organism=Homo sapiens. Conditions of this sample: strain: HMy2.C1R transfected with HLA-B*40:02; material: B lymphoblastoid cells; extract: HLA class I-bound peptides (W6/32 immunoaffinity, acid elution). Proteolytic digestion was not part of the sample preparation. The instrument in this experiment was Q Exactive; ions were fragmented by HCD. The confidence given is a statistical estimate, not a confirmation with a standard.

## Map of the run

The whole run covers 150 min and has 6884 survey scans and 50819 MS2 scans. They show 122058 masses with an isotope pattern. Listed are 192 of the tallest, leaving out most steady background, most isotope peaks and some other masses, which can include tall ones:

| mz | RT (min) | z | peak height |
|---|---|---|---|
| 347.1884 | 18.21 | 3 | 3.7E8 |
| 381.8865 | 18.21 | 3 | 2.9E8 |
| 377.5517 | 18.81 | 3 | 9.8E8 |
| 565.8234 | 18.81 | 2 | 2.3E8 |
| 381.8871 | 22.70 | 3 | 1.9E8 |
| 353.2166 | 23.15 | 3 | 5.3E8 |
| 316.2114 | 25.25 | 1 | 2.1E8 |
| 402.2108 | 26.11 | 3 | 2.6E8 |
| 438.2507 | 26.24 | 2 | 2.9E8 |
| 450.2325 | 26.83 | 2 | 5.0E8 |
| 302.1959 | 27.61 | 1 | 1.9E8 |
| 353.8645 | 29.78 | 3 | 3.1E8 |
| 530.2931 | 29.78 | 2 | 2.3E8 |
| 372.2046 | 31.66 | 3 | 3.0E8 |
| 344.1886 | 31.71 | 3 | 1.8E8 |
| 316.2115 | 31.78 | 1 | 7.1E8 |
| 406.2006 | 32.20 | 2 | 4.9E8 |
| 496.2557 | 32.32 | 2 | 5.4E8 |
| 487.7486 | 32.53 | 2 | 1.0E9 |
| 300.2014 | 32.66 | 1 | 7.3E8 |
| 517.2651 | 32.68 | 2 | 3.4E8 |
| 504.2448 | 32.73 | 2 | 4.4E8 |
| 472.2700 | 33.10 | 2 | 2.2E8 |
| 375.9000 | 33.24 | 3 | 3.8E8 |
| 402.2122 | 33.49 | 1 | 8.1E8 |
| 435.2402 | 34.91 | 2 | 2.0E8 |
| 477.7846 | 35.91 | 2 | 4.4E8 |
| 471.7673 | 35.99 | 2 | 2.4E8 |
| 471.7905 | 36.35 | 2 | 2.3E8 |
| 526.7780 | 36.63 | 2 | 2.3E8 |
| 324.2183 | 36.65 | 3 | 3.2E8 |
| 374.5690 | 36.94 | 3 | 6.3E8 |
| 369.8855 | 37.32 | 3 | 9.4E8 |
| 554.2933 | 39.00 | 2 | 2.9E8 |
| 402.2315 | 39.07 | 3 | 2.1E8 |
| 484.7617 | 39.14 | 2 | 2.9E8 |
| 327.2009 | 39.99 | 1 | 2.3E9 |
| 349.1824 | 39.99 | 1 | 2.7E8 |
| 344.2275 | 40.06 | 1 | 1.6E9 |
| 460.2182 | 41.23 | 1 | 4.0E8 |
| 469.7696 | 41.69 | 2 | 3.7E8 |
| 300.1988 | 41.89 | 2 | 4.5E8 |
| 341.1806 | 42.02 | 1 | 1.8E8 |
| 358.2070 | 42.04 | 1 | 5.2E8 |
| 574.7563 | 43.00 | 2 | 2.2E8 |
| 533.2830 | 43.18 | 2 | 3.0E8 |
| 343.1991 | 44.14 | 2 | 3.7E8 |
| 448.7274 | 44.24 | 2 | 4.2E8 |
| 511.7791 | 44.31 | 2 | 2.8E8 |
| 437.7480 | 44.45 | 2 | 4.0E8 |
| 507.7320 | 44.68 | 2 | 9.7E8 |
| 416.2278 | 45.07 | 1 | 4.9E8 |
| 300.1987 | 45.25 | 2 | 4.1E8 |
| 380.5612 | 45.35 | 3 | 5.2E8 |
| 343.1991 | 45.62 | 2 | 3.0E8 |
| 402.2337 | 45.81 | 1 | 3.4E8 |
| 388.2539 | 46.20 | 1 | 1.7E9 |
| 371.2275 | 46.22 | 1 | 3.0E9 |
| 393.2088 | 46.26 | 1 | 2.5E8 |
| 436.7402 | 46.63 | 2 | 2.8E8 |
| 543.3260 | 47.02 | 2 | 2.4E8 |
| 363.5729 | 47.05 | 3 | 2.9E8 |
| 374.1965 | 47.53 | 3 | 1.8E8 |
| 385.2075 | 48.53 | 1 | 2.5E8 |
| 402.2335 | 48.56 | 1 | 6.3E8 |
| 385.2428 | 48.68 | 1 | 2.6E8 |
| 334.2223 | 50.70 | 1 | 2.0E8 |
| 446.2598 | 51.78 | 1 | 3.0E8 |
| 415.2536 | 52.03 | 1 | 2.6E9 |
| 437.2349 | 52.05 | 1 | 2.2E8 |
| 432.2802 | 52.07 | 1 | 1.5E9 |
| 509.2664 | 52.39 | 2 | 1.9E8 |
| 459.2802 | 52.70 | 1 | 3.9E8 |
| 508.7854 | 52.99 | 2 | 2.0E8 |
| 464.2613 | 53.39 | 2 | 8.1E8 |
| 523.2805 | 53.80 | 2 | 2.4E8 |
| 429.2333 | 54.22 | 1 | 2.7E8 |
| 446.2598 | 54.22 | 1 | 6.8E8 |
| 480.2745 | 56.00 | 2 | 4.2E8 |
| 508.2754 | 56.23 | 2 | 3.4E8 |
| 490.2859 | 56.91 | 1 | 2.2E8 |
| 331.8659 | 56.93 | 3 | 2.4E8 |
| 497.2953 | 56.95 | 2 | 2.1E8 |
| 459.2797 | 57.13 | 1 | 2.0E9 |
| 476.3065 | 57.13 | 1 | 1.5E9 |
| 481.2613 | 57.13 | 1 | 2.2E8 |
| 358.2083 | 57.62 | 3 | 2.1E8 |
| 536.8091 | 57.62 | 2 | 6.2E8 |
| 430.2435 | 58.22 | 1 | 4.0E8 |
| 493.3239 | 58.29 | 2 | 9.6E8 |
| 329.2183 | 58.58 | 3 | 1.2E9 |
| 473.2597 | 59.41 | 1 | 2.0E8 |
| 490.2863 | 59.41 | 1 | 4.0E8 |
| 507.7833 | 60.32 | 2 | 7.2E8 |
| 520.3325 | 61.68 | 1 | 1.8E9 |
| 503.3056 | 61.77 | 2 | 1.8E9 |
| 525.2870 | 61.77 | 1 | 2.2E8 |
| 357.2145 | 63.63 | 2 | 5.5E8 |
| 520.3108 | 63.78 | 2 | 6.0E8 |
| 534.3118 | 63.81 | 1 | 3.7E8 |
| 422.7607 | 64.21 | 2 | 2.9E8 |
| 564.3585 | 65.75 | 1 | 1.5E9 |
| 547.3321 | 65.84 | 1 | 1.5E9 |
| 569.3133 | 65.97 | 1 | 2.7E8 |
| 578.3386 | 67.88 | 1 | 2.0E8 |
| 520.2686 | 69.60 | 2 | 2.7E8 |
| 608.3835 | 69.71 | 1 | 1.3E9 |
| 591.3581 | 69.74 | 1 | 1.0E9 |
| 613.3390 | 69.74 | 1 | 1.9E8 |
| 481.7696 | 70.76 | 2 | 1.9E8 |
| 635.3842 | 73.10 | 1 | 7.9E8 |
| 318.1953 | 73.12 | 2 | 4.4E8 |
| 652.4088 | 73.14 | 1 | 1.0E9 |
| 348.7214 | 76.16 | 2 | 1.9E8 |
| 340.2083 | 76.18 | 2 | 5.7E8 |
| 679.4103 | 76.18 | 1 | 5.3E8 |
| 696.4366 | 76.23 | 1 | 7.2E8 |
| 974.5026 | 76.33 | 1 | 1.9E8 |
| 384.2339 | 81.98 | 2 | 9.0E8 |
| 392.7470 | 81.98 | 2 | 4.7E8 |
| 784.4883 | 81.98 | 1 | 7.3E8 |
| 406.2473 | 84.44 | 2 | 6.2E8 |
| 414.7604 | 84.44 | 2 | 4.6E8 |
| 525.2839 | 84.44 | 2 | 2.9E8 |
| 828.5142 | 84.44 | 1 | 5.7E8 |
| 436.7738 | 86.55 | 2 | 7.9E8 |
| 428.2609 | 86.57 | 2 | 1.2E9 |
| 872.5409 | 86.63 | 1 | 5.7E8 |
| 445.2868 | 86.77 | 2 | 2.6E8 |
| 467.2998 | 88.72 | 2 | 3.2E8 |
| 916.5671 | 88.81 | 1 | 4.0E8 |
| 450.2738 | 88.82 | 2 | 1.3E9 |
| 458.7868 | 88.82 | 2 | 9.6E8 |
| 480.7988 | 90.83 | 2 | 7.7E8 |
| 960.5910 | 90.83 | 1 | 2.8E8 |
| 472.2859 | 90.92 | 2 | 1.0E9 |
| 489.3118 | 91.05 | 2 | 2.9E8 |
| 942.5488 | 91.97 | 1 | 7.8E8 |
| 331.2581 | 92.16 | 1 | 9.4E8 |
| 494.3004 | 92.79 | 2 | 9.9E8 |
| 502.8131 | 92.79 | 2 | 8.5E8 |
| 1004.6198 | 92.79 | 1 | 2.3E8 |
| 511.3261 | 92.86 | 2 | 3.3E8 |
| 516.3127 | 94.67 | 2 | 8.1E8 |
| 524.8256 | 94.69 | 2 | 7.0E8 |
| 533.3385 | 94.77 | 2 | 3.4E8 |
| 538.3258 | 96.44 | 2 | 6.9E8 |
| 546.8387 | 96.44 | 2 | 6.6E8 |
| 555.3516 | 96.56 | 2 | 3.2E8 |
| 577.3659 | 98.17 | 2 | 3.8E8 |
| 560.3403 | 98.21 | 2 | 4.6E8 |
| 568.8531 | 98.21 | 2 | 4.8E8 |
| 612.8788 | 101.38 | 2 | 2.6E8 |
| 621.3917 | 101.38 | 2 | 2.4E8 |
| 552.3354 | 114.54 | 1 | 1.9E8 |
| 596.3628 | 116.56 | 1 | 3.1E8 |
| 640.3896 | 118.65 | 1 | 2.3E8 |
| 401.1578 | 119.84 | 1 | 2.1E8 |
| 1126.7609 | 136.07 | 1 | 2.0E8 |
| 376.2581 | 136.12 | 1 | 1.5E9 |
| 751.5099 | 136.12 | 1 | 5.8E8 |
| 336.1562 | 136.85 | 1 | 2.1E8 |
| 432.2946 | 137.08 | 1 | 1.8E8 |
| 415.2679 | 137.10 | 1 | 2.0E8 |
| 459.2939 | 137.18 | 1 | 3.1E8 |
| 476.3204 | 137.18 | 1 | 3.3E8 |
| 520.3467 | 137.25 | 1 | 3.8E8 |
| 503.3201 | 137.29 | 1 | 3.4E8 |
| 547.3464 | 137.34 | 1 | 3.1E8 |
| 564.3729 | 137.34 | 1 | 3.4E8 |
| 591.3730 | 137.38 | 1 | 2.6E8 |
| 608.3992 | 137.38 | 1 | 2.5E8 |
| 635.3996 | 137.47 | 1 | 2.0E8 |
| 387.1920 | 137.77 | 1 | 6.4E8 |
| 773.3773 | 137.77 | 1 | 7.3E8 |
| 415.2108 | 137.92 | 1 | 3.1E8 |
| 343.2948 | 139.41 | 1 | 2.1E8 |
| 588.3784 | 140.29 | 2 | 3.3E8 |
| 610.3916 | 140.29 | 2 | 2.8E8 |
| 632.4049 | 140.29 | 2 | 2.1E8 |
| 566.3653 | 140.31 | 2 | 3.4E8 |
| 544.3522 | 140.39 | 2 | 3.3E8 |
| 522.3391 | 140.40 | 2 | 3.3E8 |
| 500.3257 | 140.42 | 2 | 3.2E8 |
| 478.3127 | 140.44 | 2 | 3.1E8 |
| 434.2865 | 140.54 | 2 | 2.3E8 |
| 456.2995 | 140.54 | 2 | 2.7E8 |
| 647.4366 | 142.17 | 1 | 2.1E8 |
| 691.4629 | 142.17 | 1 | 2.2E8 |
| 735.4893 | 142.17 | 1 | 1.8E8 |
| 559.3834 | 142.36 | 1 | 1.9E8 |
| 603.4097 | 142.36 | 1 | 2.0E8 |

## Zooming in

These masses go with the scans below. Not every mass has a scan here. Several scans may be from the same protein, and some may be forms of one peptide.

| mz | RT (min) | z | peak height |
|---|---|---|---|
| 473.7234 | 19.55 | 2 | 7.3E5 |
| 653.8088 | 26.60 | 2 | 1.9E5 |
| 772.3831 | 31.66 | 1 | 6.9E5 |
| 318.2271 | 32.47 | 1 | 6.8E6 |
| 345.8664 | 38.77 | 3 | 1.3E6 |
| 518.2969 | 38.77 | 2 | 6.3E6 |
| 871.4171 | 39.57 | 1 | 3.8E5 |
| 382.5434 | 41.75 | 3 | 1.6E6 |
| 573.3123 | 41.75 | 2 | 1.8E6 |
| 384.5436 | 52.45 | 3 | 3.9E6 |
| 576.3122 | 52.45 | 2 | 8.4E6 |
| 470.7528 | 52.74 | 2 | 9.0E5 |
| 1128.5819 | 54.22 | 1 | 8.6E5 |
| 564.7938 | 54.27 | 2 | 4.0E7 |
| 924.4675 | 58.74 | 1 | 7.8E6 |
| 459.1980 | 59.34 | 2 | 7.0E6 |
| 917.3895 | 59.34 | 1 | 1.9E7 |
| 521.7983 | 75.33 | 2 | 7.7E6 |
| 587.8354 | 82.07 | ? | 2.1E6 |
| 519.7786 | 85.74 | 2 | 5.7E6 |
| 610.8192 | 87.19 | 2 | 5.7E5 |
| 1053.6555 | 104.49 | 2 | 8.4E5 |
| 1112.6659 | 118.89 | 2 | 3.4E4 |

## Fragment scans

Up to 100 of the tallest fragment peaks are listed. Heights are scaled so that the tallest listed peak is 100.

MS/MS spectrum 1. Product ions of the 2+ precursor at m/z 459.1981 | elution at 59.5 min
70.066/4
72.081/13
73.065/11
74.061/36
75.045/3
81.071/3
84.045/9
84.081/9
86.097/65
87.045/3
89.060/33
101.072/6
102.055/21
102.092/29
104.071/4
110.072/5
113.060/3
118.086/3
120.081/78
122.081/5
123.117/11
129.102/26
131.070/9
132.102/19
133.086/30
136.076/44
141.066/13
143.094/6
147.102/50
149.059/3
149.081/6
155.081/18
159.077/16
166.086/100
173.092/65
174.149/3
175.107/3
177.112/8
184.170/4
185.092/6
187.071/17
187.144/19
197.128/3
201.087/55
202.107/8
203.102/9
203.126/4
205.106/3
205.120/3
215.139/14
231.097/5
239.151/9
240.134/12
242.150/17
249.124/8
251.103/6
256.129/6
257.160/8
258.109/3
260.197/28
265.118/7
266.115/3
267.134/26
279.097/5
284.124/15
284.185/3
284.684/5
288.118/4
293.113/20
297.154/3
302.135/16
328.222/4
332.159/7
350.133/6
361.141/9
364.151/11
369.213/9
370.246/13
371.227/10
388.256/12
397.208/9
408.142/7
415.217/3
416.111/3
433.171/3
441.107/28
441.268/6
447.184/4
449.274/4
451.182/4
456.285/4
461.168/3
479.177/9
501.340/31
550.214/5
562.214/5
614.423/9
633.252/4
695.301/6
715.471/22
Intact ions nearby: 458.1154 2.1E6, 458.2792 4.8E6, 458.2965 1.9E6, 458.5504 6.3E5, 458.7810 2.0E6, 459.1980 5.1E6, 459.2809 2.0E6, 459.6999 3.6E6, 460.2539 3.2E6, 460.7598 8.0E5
Assigned peaks:
* 74.061 = immonium T
* 84.045 = immonium E-H2O
* 102.055 = immonium E
* 120.081 = immonium F
* 136.076 = immonium Y
* 159.077 = a2
* 166.086 = y1
* 187.071 = b2
* 249.124 = y2-H2O
* 267.134 = y2
* 284.124 = int EAT-H2O
* 302.135 = int EAT
* 350.133 = b3
* 364.151 = int YEA
* 408.142 = int DYE
* 451.182 = a4
* 461.168 = b4-H2O
* 479.177 = b4
* 550.214 = b5
* 633.252 = b6-H2O
Leading candidate: ADYEATTF
Conf.: 99%

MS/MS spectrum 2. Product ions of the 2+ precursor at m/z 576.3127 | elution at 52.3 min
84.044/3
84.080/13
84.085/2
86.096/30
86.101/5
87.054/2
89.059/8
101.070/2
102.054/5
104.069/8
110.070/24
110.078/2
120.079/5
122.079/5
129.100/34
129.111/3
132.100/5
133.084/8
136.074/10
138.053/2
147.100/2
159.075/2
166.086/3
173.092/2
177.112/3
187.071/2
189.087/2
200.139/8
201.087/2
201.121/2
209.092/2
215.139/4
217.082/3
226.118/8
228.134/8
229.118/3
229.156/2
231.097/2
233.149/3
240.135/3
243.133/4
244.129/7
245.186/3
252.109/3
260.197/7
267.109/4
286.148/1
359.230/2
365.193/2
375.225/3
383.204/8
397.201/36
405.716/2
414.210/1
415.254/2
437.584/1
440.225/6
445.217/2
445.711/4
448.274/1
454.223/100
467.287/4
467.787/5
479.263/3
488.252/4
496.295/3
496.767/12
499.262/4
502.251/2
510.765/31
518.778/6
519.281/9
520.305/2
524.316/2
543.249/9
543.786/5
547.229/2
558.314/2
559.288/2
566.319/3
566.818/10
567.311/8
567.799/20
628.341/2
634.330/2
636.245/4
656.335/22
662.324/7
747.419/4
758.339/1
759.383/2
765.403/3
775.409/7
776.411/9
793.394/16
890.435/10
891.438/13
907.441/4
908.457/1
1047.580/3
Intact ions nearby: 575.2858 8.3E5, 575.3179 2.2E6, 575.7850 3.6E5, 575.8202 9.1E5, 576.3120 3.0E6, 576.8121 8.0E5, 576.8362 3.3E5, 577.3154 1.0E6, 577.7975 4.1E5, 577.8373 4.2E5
Assigned peaks:
* 84.044 = immonium E-H2O
* 86.096 = immonium L/I
* 87.054 = immonium N
* 101.070 = immonium Q
* 102.054 = immonium E
* 110.070 = immonium H
* 129.111 = a1
* 132.100 = y1
* 200.139 = int NL-CO
* 215.139 = int EL-CO
* 228.134 = int NL
* 240.135 = y4-NH3++
* 243.133 = int EL
* 245.186 = y2
* 252.109 = int HN
* 286.148 = b2
* 359.230 = y3
* 365.193 = int LHN
* 397.201 = b6++
* 414.210 = b3
* 445.217 = b7-H2O++
* 445.711 = b7-NH3++
* 454.223 = b7++
* 479.263 = y4-NH3
* 496.295 = y4
* 502.251 = b8-NH3++
* 510.765 = b8++
* 543.249 = b4
* 567.311 = prec-H2O++
* 567.799 = prec-NH3++
* 628.341 = a5
* 656.335 = b5
* 765.403 = a6
* 793.394 = b6
* 907.441 = b7
Leading candidate: REQELHNLL
Conf.: 99%

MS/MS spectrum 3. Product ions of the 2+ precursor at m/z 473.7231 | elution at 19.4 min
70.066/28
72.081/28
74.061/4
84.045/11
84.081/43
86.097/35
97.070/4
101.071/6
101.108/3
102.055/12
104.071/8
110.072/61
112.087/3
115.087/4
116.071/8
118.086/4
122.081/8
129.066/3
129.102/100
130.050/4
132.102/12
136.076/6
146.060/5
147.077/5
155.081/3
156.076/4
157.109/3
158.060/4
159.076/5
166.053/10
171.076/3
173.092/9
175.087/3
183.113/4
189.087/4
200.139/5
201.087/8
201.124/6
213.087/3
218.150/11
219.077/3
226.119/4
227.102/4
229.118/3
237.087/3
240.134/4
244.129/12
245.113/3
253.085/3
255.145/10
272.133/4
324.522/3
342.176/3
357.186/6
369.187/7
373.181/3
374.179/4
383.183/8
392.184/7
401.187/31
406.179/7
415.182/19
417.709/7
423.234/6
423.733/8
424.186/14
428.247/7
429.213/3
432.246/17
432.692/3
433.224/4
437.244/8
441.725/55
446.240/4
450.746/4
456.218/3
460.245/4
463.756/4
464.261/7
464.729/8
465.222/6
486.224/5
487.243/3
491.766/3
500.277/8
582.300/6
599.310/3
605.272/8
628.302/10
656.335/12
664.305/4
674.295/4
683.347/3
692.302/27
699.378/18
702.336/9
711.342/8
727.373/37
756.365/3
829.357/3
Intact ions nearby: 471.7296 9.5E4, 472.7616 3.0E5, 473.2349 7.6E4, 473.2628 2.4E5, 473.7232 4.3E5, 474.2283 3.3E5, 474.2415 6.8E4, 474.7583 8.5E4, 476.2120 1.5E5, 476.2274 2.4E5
Assigned peaks:
* 72.081 = immonium V
* 110.072 = immonium H
* 112.087 = immonium R-NH3
* 118.086 = y1
* 255.145 = y2
* 272.133 = b2
* 342.176 = y3
* 406.179 = b7-H2O++
* 415.182 = b7++
* 429.213 = y4
* 441.725 = prec-CH4SO++
* 605.272 = b5
* 628.302 = b6-CH4SO
* 664.305 = a6
* 674.295 = b6-H2O
* 692.302 = b6
* 829.357 = b7
Leading candidate: RDM[Oxidation]VSSHV
Conf.: 65%

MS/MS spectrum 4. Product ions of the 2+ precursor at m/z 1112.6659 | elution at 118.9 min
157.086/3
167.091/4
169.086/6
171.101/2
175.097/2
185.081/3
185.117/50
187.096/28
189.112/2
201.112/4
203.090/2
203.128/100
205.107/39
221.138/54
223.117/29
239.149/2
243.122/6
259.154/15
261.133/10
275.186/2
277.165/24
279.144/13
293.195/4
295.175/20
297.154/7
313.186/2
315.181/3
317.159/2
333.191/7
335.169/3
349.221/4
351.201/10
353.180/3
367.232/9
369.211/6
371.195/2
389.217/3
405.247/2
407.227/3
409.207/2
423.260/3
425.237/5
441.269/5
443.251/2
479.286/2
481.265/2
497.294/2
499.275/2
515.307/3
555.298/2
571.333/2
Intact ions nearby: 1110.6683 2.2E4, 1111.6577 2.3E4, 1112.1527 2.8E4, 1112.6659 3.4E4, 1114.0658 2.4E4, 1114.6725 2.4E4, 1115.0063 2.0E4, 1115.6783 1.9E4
Assigned peaks: no ion series assigned
Leading candidate: no confident match

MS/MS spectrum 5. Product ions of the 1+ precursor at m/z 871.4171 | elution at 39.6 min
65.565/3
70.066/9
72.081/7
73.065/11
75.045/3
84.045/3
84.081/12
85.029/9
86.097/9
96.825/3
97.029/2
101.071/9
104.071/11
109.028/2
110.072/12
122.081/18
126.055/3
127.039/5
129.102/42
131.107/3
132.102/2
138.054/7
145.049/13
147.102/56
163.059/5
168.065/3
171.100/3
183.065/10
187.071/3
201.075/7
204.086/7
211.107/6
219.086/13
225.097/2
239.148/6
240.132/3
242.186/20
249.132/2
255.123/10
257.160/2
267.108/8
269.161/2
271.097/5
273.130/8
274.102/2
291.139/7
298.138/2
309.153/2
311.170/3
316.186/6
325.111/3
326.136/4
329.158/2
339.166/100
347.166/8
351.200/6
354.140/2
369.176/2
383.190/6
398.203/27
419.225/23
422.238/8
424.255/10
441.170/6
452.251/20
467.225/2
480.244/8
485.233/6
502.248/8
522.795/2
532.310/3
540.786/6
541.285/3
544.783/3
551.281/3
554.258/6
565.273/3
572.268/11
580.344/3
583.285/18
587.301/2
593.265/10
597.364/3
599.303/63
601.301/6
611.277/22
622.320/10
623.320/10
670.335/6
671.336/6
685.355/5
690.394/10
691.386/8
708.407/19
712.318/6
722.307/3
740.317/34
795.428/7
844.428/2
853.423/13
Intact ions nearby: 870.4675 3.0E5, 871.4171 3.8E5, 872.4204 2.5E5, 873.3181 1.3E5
Assigned peaks:
* 84.045 = immonium E-H2O
* 86.097 = immonium L/I
* 110.072 = immonium H
* 132.102 = y1
* 187.071 = b2
* 369.176 = b4-H2O
* 398.203 = y3
* 467.225 = y4-H2O
* 485.233 = y4
* 554.258 = y5-H2O
* 572.268 = y5
* 583.285 = a6
* 593.265 = b6-H2O
* 611.277 = b6
* 685.355 = y6
* 722.307 = b7-H2O
* 740.317 = b7
Leading candidate: GEISSHEL
Conf.: 99%
Likely interfering peptide: AEAPPGVET (1+, m/z 870.42): y5 502.248, y6 599.303, b7 622.320, y7 670.335

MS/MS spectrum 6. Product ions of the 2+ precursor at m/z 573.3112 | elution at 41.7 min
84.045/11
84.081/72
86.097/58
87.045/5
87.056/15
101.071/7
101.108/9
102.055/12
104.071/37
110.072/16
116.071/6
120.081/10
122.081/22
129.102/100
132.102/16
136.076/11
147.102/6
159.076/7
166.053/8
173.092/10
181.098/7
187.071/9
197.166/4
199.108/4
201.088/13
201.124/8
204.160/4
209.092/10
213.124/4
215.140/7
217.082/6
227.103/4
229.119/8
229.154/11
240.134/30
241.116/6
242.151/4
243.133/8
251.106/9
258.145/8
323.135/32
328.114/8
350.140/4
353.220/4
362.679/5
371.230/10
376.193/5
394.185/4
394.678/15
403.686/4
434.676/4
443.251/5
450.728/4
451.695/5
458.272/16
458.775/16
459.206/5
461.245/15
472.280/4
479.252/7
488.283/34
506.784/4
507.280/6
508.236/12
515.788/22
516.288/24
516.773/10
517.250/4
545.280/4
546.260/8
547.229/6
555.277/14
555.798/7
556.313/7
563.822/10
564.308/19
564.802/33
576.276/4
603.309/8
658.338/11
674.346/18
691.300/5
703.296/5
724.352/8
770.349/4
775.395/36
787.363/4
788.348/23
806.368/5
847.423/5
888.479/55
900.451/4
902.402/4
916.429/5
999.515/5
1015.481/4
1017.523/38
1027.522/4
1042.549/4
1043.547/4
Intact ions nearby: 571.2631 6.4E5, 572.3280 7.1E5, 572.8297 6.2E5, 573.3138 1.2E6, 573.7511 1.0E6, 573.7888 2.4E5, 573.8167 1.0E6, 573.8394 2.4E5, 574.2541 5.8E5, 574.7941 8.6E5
Assigned peaks:
* 84.045 = immonium E-H2O
* 84.081 = immonium K-NH3
* 86.097 = immonium L/I
* 101.108 = a1
* 102.055 = immonium E
* 132.102 = y1
* 240.134 = b2-H2O
* 241.116 = b2-NH3
* 243.133 = y2-H2O
* 258.145 = b2
* 353.220 = b3-H2O
* 371.230 = b3
* 472.280 = b4
* 488.283 = y4
* 564.308 = prec-H2O++
* 564.802 = prec-NH3++
* 603.309 = y5
* 658.338 = b6
* 674.346 = y6
* 775.395 = y7
* 888.479 = y8
* 999.515 = y9-H2O
* 1017.523 = y9
Leading candidate: KELTADAREL
Conf.: 99%

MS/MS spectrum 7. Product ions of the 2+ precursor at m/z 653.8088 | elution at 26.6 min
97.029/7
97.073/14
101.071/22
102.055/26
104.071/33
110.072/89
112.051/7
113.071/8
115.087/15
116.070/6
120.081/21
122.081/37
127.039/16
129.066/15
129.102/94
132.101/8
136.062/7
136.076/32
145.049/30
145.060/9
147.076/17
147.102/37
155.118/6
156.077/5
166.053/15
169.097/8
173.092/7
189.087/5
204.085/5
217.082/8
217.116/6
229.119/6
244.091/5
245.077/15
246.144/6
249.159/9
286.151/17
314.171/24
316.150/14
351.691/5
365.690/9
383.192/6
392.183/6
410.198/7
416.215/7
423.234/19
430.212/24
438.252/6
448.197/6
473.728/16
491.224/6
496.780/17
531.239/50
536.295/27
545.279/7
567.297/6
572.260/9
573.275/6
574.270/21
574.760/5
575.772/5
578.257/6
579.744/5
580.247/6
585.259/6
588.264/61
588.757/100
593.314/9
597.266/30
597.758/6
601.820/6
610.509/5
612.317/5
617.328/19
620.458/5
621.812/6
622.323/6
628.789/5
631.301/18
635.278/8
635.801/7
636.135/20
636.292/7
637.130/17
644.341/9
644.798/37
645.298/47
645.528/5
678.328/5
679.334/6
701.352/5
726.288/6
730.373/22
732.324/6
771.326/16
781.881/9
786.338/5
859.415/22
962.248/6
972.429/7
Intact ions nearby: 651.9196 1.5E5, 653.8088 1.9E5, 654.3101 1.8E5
Assigned peaks:
* 102.055 = immonium E
* 110.072 = immonium H
* 132.101 = y1
* 229.119 = y2-NH3
* 246.144 = y2
* 286.151 = b2
* 365.690 = b6++
* 430.212 = b7++
* 473.728 = b8++
* 531.239 = b9++
* 536.295 = b4
* 579.744 = b10-NH3++
* 580.247 = b10-NH3++ M+1
* 588.264 = b10++
* 593.314 = b5
* 644.798 = prec-H2O++
* 645.298 = prec-NH3++
* 730.373 = b6
* 771.326 = y7
* 859.415 = b7
Leading candidate: REHLGHESDNL
Conf.: 99%

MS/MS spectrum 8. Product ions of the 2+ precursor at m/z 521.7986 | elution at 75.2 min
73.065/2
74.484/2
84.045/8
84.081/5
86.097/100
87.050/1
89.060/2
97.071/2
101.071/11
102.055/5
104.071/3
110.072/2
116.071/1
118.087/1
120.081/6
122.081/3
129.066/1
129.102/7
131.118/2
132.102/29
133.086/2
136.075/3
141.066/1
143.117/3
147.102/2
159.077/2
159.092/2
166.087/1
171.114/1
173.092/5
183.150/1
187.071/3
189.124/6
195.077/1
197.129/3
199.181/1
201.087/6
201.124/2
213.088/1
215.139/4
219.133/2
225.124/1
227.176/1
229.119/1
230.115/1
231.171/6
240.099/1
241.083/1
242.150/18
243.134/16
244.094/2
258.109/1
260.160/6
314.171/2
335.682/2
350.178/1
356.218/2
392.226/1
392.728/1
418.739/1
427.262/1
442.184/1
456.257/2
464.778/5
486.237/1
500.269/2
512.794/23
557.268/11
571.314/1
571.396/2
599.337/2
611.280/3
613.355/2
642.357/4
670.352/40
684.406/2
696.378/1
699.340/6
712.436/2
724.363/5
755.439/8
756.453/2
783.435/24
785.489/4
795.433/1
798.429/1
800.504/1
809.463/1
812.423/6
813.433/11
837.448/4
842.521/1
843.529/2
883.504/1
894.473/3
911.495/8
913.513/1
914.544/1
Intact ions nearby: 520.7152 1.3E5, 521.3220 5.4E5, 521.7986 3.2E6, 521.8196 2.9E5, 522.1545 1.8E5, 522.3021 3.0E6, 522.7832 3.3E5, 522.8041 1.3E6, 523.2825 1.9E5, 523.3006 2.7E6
Assigned peaks:
* 84.045 = immonium E-H2O
* 86.097 = immonium L/I
* 101.071 = a1
* 102.055 = immonium E
* 132.102 = y1
* 143.117 = int AV-CO
* 159.092 = immonium W
* 171.114 = int AV
* 215.139 = int EL-CO
* 225.124 = int EL-H2O
* 230.115 = a2
* 231.171 = y2
* 240.099 = b2-H2O
* 241.083 = b2-NH3
* 242.150 = int AAV
* 243.134 = int EL
* 258.109 = b2
* 512.794 = prec-H2O++
* 557.268 = b4
* 642.357 = a5
* 670.352 = b5
* 724.363 = b6-NH3
* 785.489 = y7
* 812.423 = b7
* 883.504 = a8
* 894.473 = b8-NH3
* 911.495 = b8
* 914.544 = y8
Leading candidate: QELWIAAVL
Conf.: 85%
Other contenders: TLAQQQLQL - 10%
The evidence is split between these peptides.

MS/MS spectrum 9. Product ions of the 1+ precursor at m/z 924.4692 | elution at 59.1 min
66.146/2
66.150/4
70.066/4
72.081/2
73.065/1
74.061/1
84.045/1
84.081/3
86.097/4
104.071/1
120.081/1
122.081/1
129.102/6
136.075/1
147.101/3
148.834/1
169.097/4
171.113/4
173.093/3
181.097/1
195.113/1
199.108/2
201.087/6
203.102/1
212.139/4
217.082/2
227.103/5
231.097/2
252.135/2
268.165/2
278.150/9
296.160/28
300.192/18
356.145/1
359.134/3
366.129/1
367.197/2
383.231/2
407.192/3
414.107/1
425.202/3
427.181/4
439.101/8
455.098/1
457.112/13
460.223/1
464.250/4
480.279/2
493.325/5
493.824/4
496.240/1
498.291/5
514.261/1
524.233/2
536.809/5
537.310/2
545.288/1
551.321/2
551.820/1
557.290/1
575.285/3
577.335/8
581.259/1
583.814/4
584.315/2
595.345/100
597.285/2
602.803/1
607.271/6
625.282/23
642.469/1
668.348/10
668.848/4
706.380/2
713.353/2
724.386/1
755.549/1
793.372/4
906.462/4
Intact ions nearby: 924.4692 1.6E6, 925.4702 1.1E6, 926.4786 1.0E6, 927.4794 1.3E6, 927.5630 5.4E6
Assigned peaks:
* 70.066 = immonium P
* 74.061 = immonium T
* 84.045 = immonium E-H2O
* 86.097 = immonium L/I
* 169.097 = int PA
* 171.113 = int PT-CO
* 173.093 = a2
* 181.097 = int PT-H2O
* 195.113 = int PP
* 199.108 = int PT
* 201.087 = b2
* 227.103 = int EP
* 278.150 = int PPT-H2O
* 296.160 = int PPT
* 300.192 = y3
* 356.145 = int EEP
* 367.197 = int PTPA
* 383.231 = y4-H2O
* 425.202 = int EPPT
* 427.181 = b4
* 464.250 = int PPTPA
* 480.279 = y5-H2O
* 496.240 = a5
* 498.291 = y5
* 524.233 = b5
* 577.335 = y6-H2O
* 595.345 = y6
* 597.285 = a6
* 607.271 = b6-H2O
* 625.282 = b6
* 706.380 = y7-H2O
* 724.386 = y7
* 793.372 = b8
* 906.462 = prec-H2O
Leading candidate: AEEPPTPAL
Conf.: 99%

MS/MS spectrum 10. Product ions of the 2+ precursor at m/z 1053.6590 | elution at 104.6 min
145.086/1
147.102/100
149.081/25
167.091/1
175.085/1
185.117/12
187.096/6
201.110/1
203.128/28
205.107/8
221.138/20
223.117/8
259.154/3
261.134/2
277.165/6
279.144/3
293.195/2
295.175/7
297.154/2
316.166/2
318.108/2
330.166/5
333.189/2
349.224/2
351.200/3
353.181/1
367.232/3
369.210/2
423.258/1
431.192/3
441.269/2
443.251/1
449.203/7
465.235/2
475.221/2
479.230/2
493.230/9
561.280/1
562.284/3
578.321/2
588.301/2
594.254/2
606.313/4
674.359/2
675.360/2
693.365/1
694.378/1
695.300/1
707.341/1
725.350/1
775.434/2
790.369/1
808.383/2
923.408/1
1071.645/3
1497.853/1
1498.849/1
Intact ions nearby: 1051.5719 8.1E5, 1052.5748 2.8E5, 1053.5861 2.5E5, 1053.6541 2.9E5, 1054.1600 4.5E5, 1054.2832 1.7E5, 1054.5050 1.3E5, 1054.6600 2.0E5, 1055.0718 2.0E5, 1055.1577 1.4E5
Assigned peaks: no ion series assigned
Leading candidate: unidentified

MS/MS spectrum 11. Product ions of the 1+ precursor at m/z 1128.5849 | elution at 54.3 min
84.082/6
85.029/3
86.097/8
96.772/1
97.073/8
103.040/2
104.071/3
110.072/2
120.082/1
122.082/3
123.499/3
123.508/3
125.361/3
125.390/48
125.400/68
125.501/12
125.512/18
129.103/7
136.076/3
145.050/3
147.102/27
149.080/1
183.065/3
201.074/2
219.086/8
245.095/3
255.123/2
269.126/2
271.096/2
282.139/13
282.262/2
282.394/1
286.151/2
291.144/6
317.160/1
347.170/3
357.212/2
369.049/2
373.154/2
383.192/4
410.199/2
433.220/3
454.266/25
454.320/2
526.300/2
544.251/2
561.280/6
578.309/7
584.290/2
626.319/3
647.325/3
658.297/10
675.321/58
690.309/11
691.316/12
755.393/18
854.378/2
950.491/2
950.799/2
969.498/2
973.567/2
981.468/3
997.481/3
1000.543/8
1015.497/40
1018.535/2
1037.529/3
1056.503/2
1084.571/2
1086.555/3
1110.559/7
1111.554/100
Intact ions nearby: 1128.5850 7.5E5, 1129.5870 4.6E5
Assigned peaks:
* 86.097 = immonium L/I
* 120.082 = immonium F
* 286.151 = b2
* 357.212 = y3
* 433.220 = b3
* 454.266 = y4
* 544.251 = b4-NH3
* 561.280 = b4
* 647.325 = a5
* 658.297 = b5-NH3
* 675.321 = b5
* 997.481 = b8
* 1110.559 = prec-H2O
* 1111.554 = prec-NH3
Leading candidate: REFQNPPQL
Conf.: 99%

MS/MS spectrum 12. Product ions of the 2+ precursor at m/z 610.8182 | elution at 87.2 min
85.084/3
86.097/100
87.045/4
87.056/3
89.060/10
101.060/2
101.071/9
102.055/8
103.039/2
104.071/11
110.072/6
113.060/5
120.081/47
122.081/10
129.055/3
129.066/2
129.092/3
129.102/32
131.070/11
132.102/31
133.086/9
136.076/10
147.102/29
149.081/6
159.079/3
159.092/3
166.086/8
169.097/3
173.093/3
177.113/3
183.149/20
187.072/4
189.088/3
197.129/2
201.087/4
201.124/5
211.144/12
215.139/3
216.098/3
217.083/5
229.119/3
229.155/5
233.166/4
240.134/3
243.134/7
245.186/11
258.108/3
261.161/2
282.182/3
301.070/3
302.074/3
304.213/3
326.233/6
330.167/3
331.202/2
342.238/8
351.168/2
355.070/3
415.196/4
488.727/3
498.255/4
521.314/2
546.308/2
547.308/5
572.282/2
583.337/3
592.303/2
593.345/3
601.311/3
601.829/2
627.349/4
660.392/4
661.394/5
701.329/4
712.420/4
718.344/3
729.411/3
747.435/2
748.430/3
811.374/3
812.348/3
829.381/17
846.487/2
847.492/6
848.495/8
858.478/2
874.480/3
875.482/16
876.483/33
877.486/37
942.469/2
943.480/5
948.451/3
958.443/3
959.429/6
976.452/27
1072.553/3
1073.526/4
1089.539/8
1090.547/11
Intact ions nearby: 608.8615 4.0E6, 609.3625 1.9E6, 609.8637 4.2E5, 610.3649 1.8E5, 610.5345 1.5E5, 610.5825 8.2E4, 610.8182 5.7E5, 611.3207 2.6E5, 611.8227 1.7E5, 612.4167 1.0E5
Assigned peaks:
* 86.097 = immonium L/I
* 101.071 = immonium Q
* 102.055 = immonium E
* 120.081 = immonium F
* 132.102 = y1
* 159.092 = immonium W
* 240.134 = b2-H2O
* 245.186 = y2
* 351.168 = b5++
* 415.196 = b6++
* 488.727 = b7++
* 572.282 = b4
* 701.329 = b5
* 811.374 = b6-H2O
* 812.348 = b6-NH3
* 829.381 = b6
* 948.451 = a7
* 958.443 = b7-H2O
* 959.429 = b7-NH3
* 976.452 = b7
* 1089.539 = b8
Leading candidate: KEWQEQFLI
Conf.: 99%

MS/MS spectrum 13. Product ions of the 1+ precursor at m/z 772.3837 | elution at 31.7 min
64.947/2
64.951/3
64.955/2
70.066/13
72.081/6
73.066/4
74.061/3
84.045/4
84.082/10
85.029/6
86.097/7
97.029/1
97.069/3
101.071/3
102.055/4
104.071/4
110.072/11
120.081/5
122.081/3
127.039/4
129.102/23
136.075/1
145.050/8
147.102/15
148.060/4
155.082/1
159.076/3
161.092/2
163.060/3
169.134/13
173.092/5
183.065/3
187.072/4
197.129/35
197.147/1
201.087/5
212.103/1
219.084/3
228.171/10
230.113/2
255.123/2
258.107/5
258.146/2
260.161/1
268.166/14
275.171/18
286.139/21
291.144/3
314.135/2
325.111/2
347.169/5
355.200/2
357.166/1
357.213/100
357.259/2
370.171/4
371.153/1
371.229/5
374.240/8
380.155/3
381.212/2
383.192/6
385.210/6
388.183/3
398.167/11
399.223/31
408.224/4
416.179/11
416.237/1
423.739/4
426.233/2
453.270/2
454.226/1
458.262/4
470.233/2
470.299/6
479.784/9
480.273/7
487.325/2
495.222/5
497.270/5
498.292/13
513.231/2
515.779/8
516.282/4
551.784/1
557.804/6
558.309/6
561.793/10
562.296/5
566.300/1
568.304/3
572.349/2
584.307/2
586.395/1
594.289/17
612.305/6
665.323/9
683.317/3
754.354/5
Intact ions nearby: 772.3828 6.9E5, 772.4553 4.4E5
Assigned peaks:
* 70.066 = immonium P
* 72.081 = immonium V
* 74.061 = immonium T
* 84.045 = immonium E-H2O
* 102.055 = immonium E
* 159.076 = a2
* 161.092 = y2
* 187.072 = b2
* 230.113 = a3
* 258.107 = b3
* 260.161 = y3
* 268.166 = int PVA
* 355.200 = int GTPV
* 357.213 = y4
* 388.183 = a5
* 398.167 = b5-H2O
* 416.179 = b5
* 458.262 = y5
* 495.222 = b6-H2O
* 497.270 = y6-H2O
* 513.231 = b6
* 568.304 = y7-H2O
* 584.307 = a7
* 594.289 = b7-H2O
* 612.305 = b7
* 665.323 = b8-H2O
Leading candidate: GEAGTPVAA
Conf.: 99%

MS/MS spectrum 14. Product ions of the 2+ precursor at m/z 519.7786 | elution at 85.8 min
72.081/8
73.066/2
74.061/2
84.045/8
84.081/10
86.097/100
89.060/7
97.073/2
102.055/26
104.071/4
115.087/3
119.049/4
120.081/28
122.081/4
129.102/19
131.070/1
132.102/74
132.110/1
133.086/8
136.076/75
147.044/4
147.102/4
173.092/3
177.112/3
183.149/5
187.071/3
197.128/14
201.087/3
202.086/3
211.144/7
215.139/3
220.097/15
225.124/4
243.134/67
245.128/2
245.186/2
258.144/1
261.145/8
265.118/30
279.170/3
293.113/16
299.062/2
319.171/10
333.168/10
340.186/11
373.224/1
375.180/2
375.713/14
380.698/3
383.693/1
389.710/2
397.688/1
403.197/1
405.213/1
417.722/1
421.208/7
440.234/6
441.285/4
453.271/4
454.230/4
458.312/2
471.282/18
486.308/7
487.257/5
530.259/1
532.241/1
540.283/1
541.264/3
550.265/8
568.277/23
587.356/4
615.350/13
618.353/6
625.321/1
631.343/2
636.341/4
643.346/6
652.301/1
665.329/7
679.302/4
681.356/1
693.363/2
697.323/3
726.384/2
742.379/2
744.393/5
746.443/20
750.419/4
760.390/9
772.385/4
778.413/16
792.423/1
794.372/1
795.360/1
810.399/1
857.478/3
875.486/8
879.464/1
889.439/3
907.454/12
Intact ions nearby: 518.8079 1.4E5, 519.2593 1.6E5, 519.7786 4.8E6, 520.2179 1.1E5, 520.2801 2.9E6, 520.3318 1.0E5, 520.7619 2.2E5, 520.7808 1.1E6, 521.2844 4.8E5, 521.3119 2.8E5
Assigned peaks:
* 84.045 = immonium E-H2O
* 84.081 = immonium K-NH3
* 86.097 = immonium L/I
* 102.055 = immonium E
* 120.081 = immonium F
* 132.102 = y1
* 136.076 = immonium Y
* 183.149 = int PL-CO
* 211.144 = int PL
* 243.134 = y2-H2O
* 245.128 = int FP
* 258.144 = int EK
* 261.145 = y2
* 265.118 = a2
* 293.113 = b2
* 333.168 = b5++
* 340.186 = int PLE
* 373.224 = int KFP
* 389.710 = b6++
* 403.197 = b3-H2O
* 405.213 = int EKF
* 421.208 = b3
* 453.271 = y4-H2O
* 454.230 = b7++
* 471.282 = y4
* 486.308 = int KFPL
* 487.257 = int FPLE
* 540.283 = a4
* 550.265 = b4-H2O
* 568.277 = b4
* 618.353 = y5
* 665.329 = b5
* 746.443 = y6
* 750.419 = a6
* 778.413 = b6
* 857.478 = y7-H2O
* 875.486 = y7
* 879.464 = a7
* 889.439 = b7-H2O
* 907.454 = b7
Leading candidate: YEKFPLEL
Conf.: 99%

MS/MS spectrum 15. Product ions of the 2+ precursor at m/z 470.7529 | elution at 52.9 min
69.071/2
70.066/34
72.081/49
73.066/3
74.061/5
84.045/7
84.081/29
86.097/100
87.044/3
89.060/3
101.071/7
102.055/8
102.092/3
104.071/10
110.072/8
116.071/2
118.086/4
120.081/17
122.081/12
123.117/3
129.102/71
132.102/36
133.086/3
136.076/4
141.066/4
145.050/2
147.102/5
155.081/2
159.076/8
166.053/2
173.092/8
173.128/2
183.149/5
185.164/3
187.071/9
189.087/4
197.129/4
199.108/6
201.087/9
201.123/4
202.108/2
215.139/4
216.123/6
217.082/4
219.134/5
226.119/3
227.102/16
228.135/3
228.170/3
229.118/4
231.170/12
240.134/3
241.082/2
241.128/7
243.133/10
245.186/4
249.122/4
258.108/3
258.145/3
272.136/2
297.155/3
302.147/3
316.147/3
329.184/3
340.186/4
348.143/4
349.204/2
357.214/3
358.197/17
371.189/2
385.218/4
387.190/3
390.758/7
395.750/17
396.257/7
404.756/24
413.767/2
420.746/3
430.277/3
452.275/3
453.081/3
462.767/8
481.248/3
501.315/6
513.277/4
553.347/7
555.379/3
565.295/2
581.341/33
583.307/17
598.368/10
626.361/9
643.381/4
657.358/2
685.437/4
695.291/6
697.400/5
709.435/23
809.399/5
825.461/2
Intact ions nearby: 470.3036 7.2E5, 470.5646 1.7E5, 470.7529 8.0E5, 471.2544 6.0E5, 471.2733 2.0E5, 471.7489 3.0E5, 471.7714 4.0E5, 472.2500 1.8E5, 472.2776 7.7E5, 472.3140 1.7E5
Assigned peaks:
* 70.066 = immonium P
* 72.081 = immonium V
* 84.045 = immonium E-H2O
* 84.081 = immonium K-NH3
* 86.097 = immonium L/I
* 102.055 = immonium E
* 132.102 = y1
* 240.134 = b2-H2O
* 243.133 = y2-H2O
* 258.145 = b2
* 340.186 = y3-H2O
* 358.197 = y3
* 387.190 = b3
* 565.295 = b5-H2O
* 583.307 = b5
* 809.399 = b7
Leading candidate: KEEPVPEL
Conf.: 80%

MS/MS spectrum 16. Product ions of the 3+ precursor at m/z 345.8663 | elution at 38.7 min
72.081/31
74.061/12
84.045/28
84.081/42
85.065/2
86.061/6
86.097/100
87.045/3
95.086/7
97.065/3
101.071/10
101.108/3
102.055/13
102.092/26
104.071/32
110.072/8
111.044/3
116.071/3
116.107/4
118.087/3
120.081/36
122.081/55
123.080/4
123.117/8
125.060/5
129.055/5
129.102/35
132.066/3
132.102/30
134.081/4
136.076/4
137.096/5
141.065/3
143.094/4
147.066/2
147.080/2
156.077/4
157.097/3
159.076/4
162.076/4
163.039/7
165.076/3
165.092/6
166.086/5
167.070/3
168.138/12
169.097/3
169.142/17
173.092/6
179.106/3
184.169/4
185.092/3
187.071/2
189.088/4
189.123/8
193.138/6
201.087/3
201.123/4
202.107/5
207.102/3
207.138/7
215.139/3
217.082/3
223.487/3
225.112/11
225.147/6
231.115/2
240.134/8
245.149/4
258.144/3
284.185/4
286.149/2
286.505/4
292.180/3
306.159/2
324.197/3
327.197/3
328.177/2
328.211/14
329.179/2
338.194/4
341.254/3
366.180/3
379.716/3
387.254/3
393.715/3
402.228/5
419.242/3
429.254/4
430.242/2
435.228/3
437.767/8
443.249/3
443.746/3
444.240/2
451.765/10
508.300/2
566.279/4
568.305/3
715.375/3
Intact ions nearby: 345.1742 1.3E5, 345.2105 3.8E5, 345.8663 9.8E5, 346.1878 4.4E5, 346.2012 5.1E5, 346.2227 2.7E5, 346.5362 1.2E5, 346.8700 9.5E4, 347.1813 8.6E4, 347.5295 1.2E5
Assigned peaks:
* 74.061 = immonium T
* 84.045 = immonium E-H2O
* 84.081 = immonium K-NH3
* 86.097 = immonium L/I
* 101.071 = immonium Q
* 101.108 = a1
* 102.055 = immonium E
* 120.081 = immonium F
* 132.102 = y1
* 165.092 = b3++
* 215.139 = y2-H2O
* 240.134 = b2-H2O
* 258.144 = b2
* 329.179 = b3
* 338.194 = b6++
* 393.715 = b7-NH3++
* 402.228 = b7++
* 443.746 = b8-H2O++
* 444.240 = b8-NH3++
Leading candidate: KEAKFAQTL
Conf.: 90%

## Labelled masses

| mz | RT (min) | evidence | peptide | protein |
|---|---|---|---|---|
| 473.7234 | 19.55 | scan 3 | RDM[Oxidation]VSSHV (uncertain) | AIRIM, if the peptide is right |
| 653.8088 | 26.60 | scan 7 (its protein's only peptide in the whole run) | REHLGHESDNL | CIAPIN1 (rests on one peptide) |
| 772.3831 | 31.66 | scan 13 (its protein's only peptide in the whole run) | GEAGTPVAA | NUMBL (rests on one peptide) |
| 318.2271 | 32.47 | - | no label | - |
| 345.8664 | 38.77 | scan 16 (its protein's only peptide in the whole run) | KEAKFAQTL | DBF4 (rests on one peptide) |
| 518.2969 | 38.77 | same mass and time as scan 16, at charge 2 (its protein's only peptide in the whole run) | KEAKFAQTL | DBF4 (rests on one peptide) |
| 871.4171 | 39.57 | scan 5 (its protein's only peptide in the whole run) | GEISSHEL | SLC9A6 (rests on one peptide) |
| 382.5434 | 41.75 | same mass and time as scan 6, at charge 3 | KELTADAREL | LIMS1 |
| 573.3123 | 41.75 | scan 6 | KELTADAREL | LIMS1 |
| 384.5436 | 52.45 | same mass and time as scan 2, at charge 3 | REQELHNLL | KIF11 |
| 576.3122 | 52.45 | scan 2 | REQELHNLL | KIF11 |
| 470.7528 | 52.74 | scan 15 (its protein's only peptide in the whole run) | KEEPVPEL (uncertain) | BCL7C, if the peptide is right (rests on one peptide) |
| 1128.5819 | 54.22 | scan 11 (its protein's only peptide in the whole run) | REFQNPPQL | ATG13 (rests on one peptide) |
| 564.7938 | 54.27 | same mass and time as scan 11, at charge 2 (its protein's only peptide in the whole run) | REFQNPPQL | ATG13 (rests on one peptide) |
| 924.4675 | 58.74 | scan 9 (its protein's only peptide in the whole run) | AEEPPTPAL | PLEKHO1 (rests on one peptide) |
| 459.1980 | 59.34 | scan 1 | ADYEATTF | SSR3 |
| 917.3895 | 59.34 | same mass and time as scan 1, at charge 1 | ADYEATTF | SSR3 |
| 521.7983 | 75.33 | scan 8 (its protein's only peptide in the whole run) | QELWIAAVL | POLG (rests on one peptide) |
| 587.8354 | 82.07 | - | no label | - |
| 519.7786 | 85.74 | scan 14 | YEKFPLEL | LIMS1 (or a close relative) |
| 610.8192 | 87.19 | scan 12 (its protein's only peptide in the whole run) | KEWQEQFLI | NIPSNAP3A (rests on one peptide) |
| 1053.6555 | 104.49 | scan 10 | no label | - |
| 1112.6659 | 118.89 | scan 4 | no label | - |

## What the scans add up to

- Scans 6 and 14: 2 peptides of LIM and senescent cell antigen-like-containing domain protein 1 (LIMS1, P48059). These scans cover residues 166-175 and 304-311 of its 325 residues. 1 of the peptides could also come from a close relative.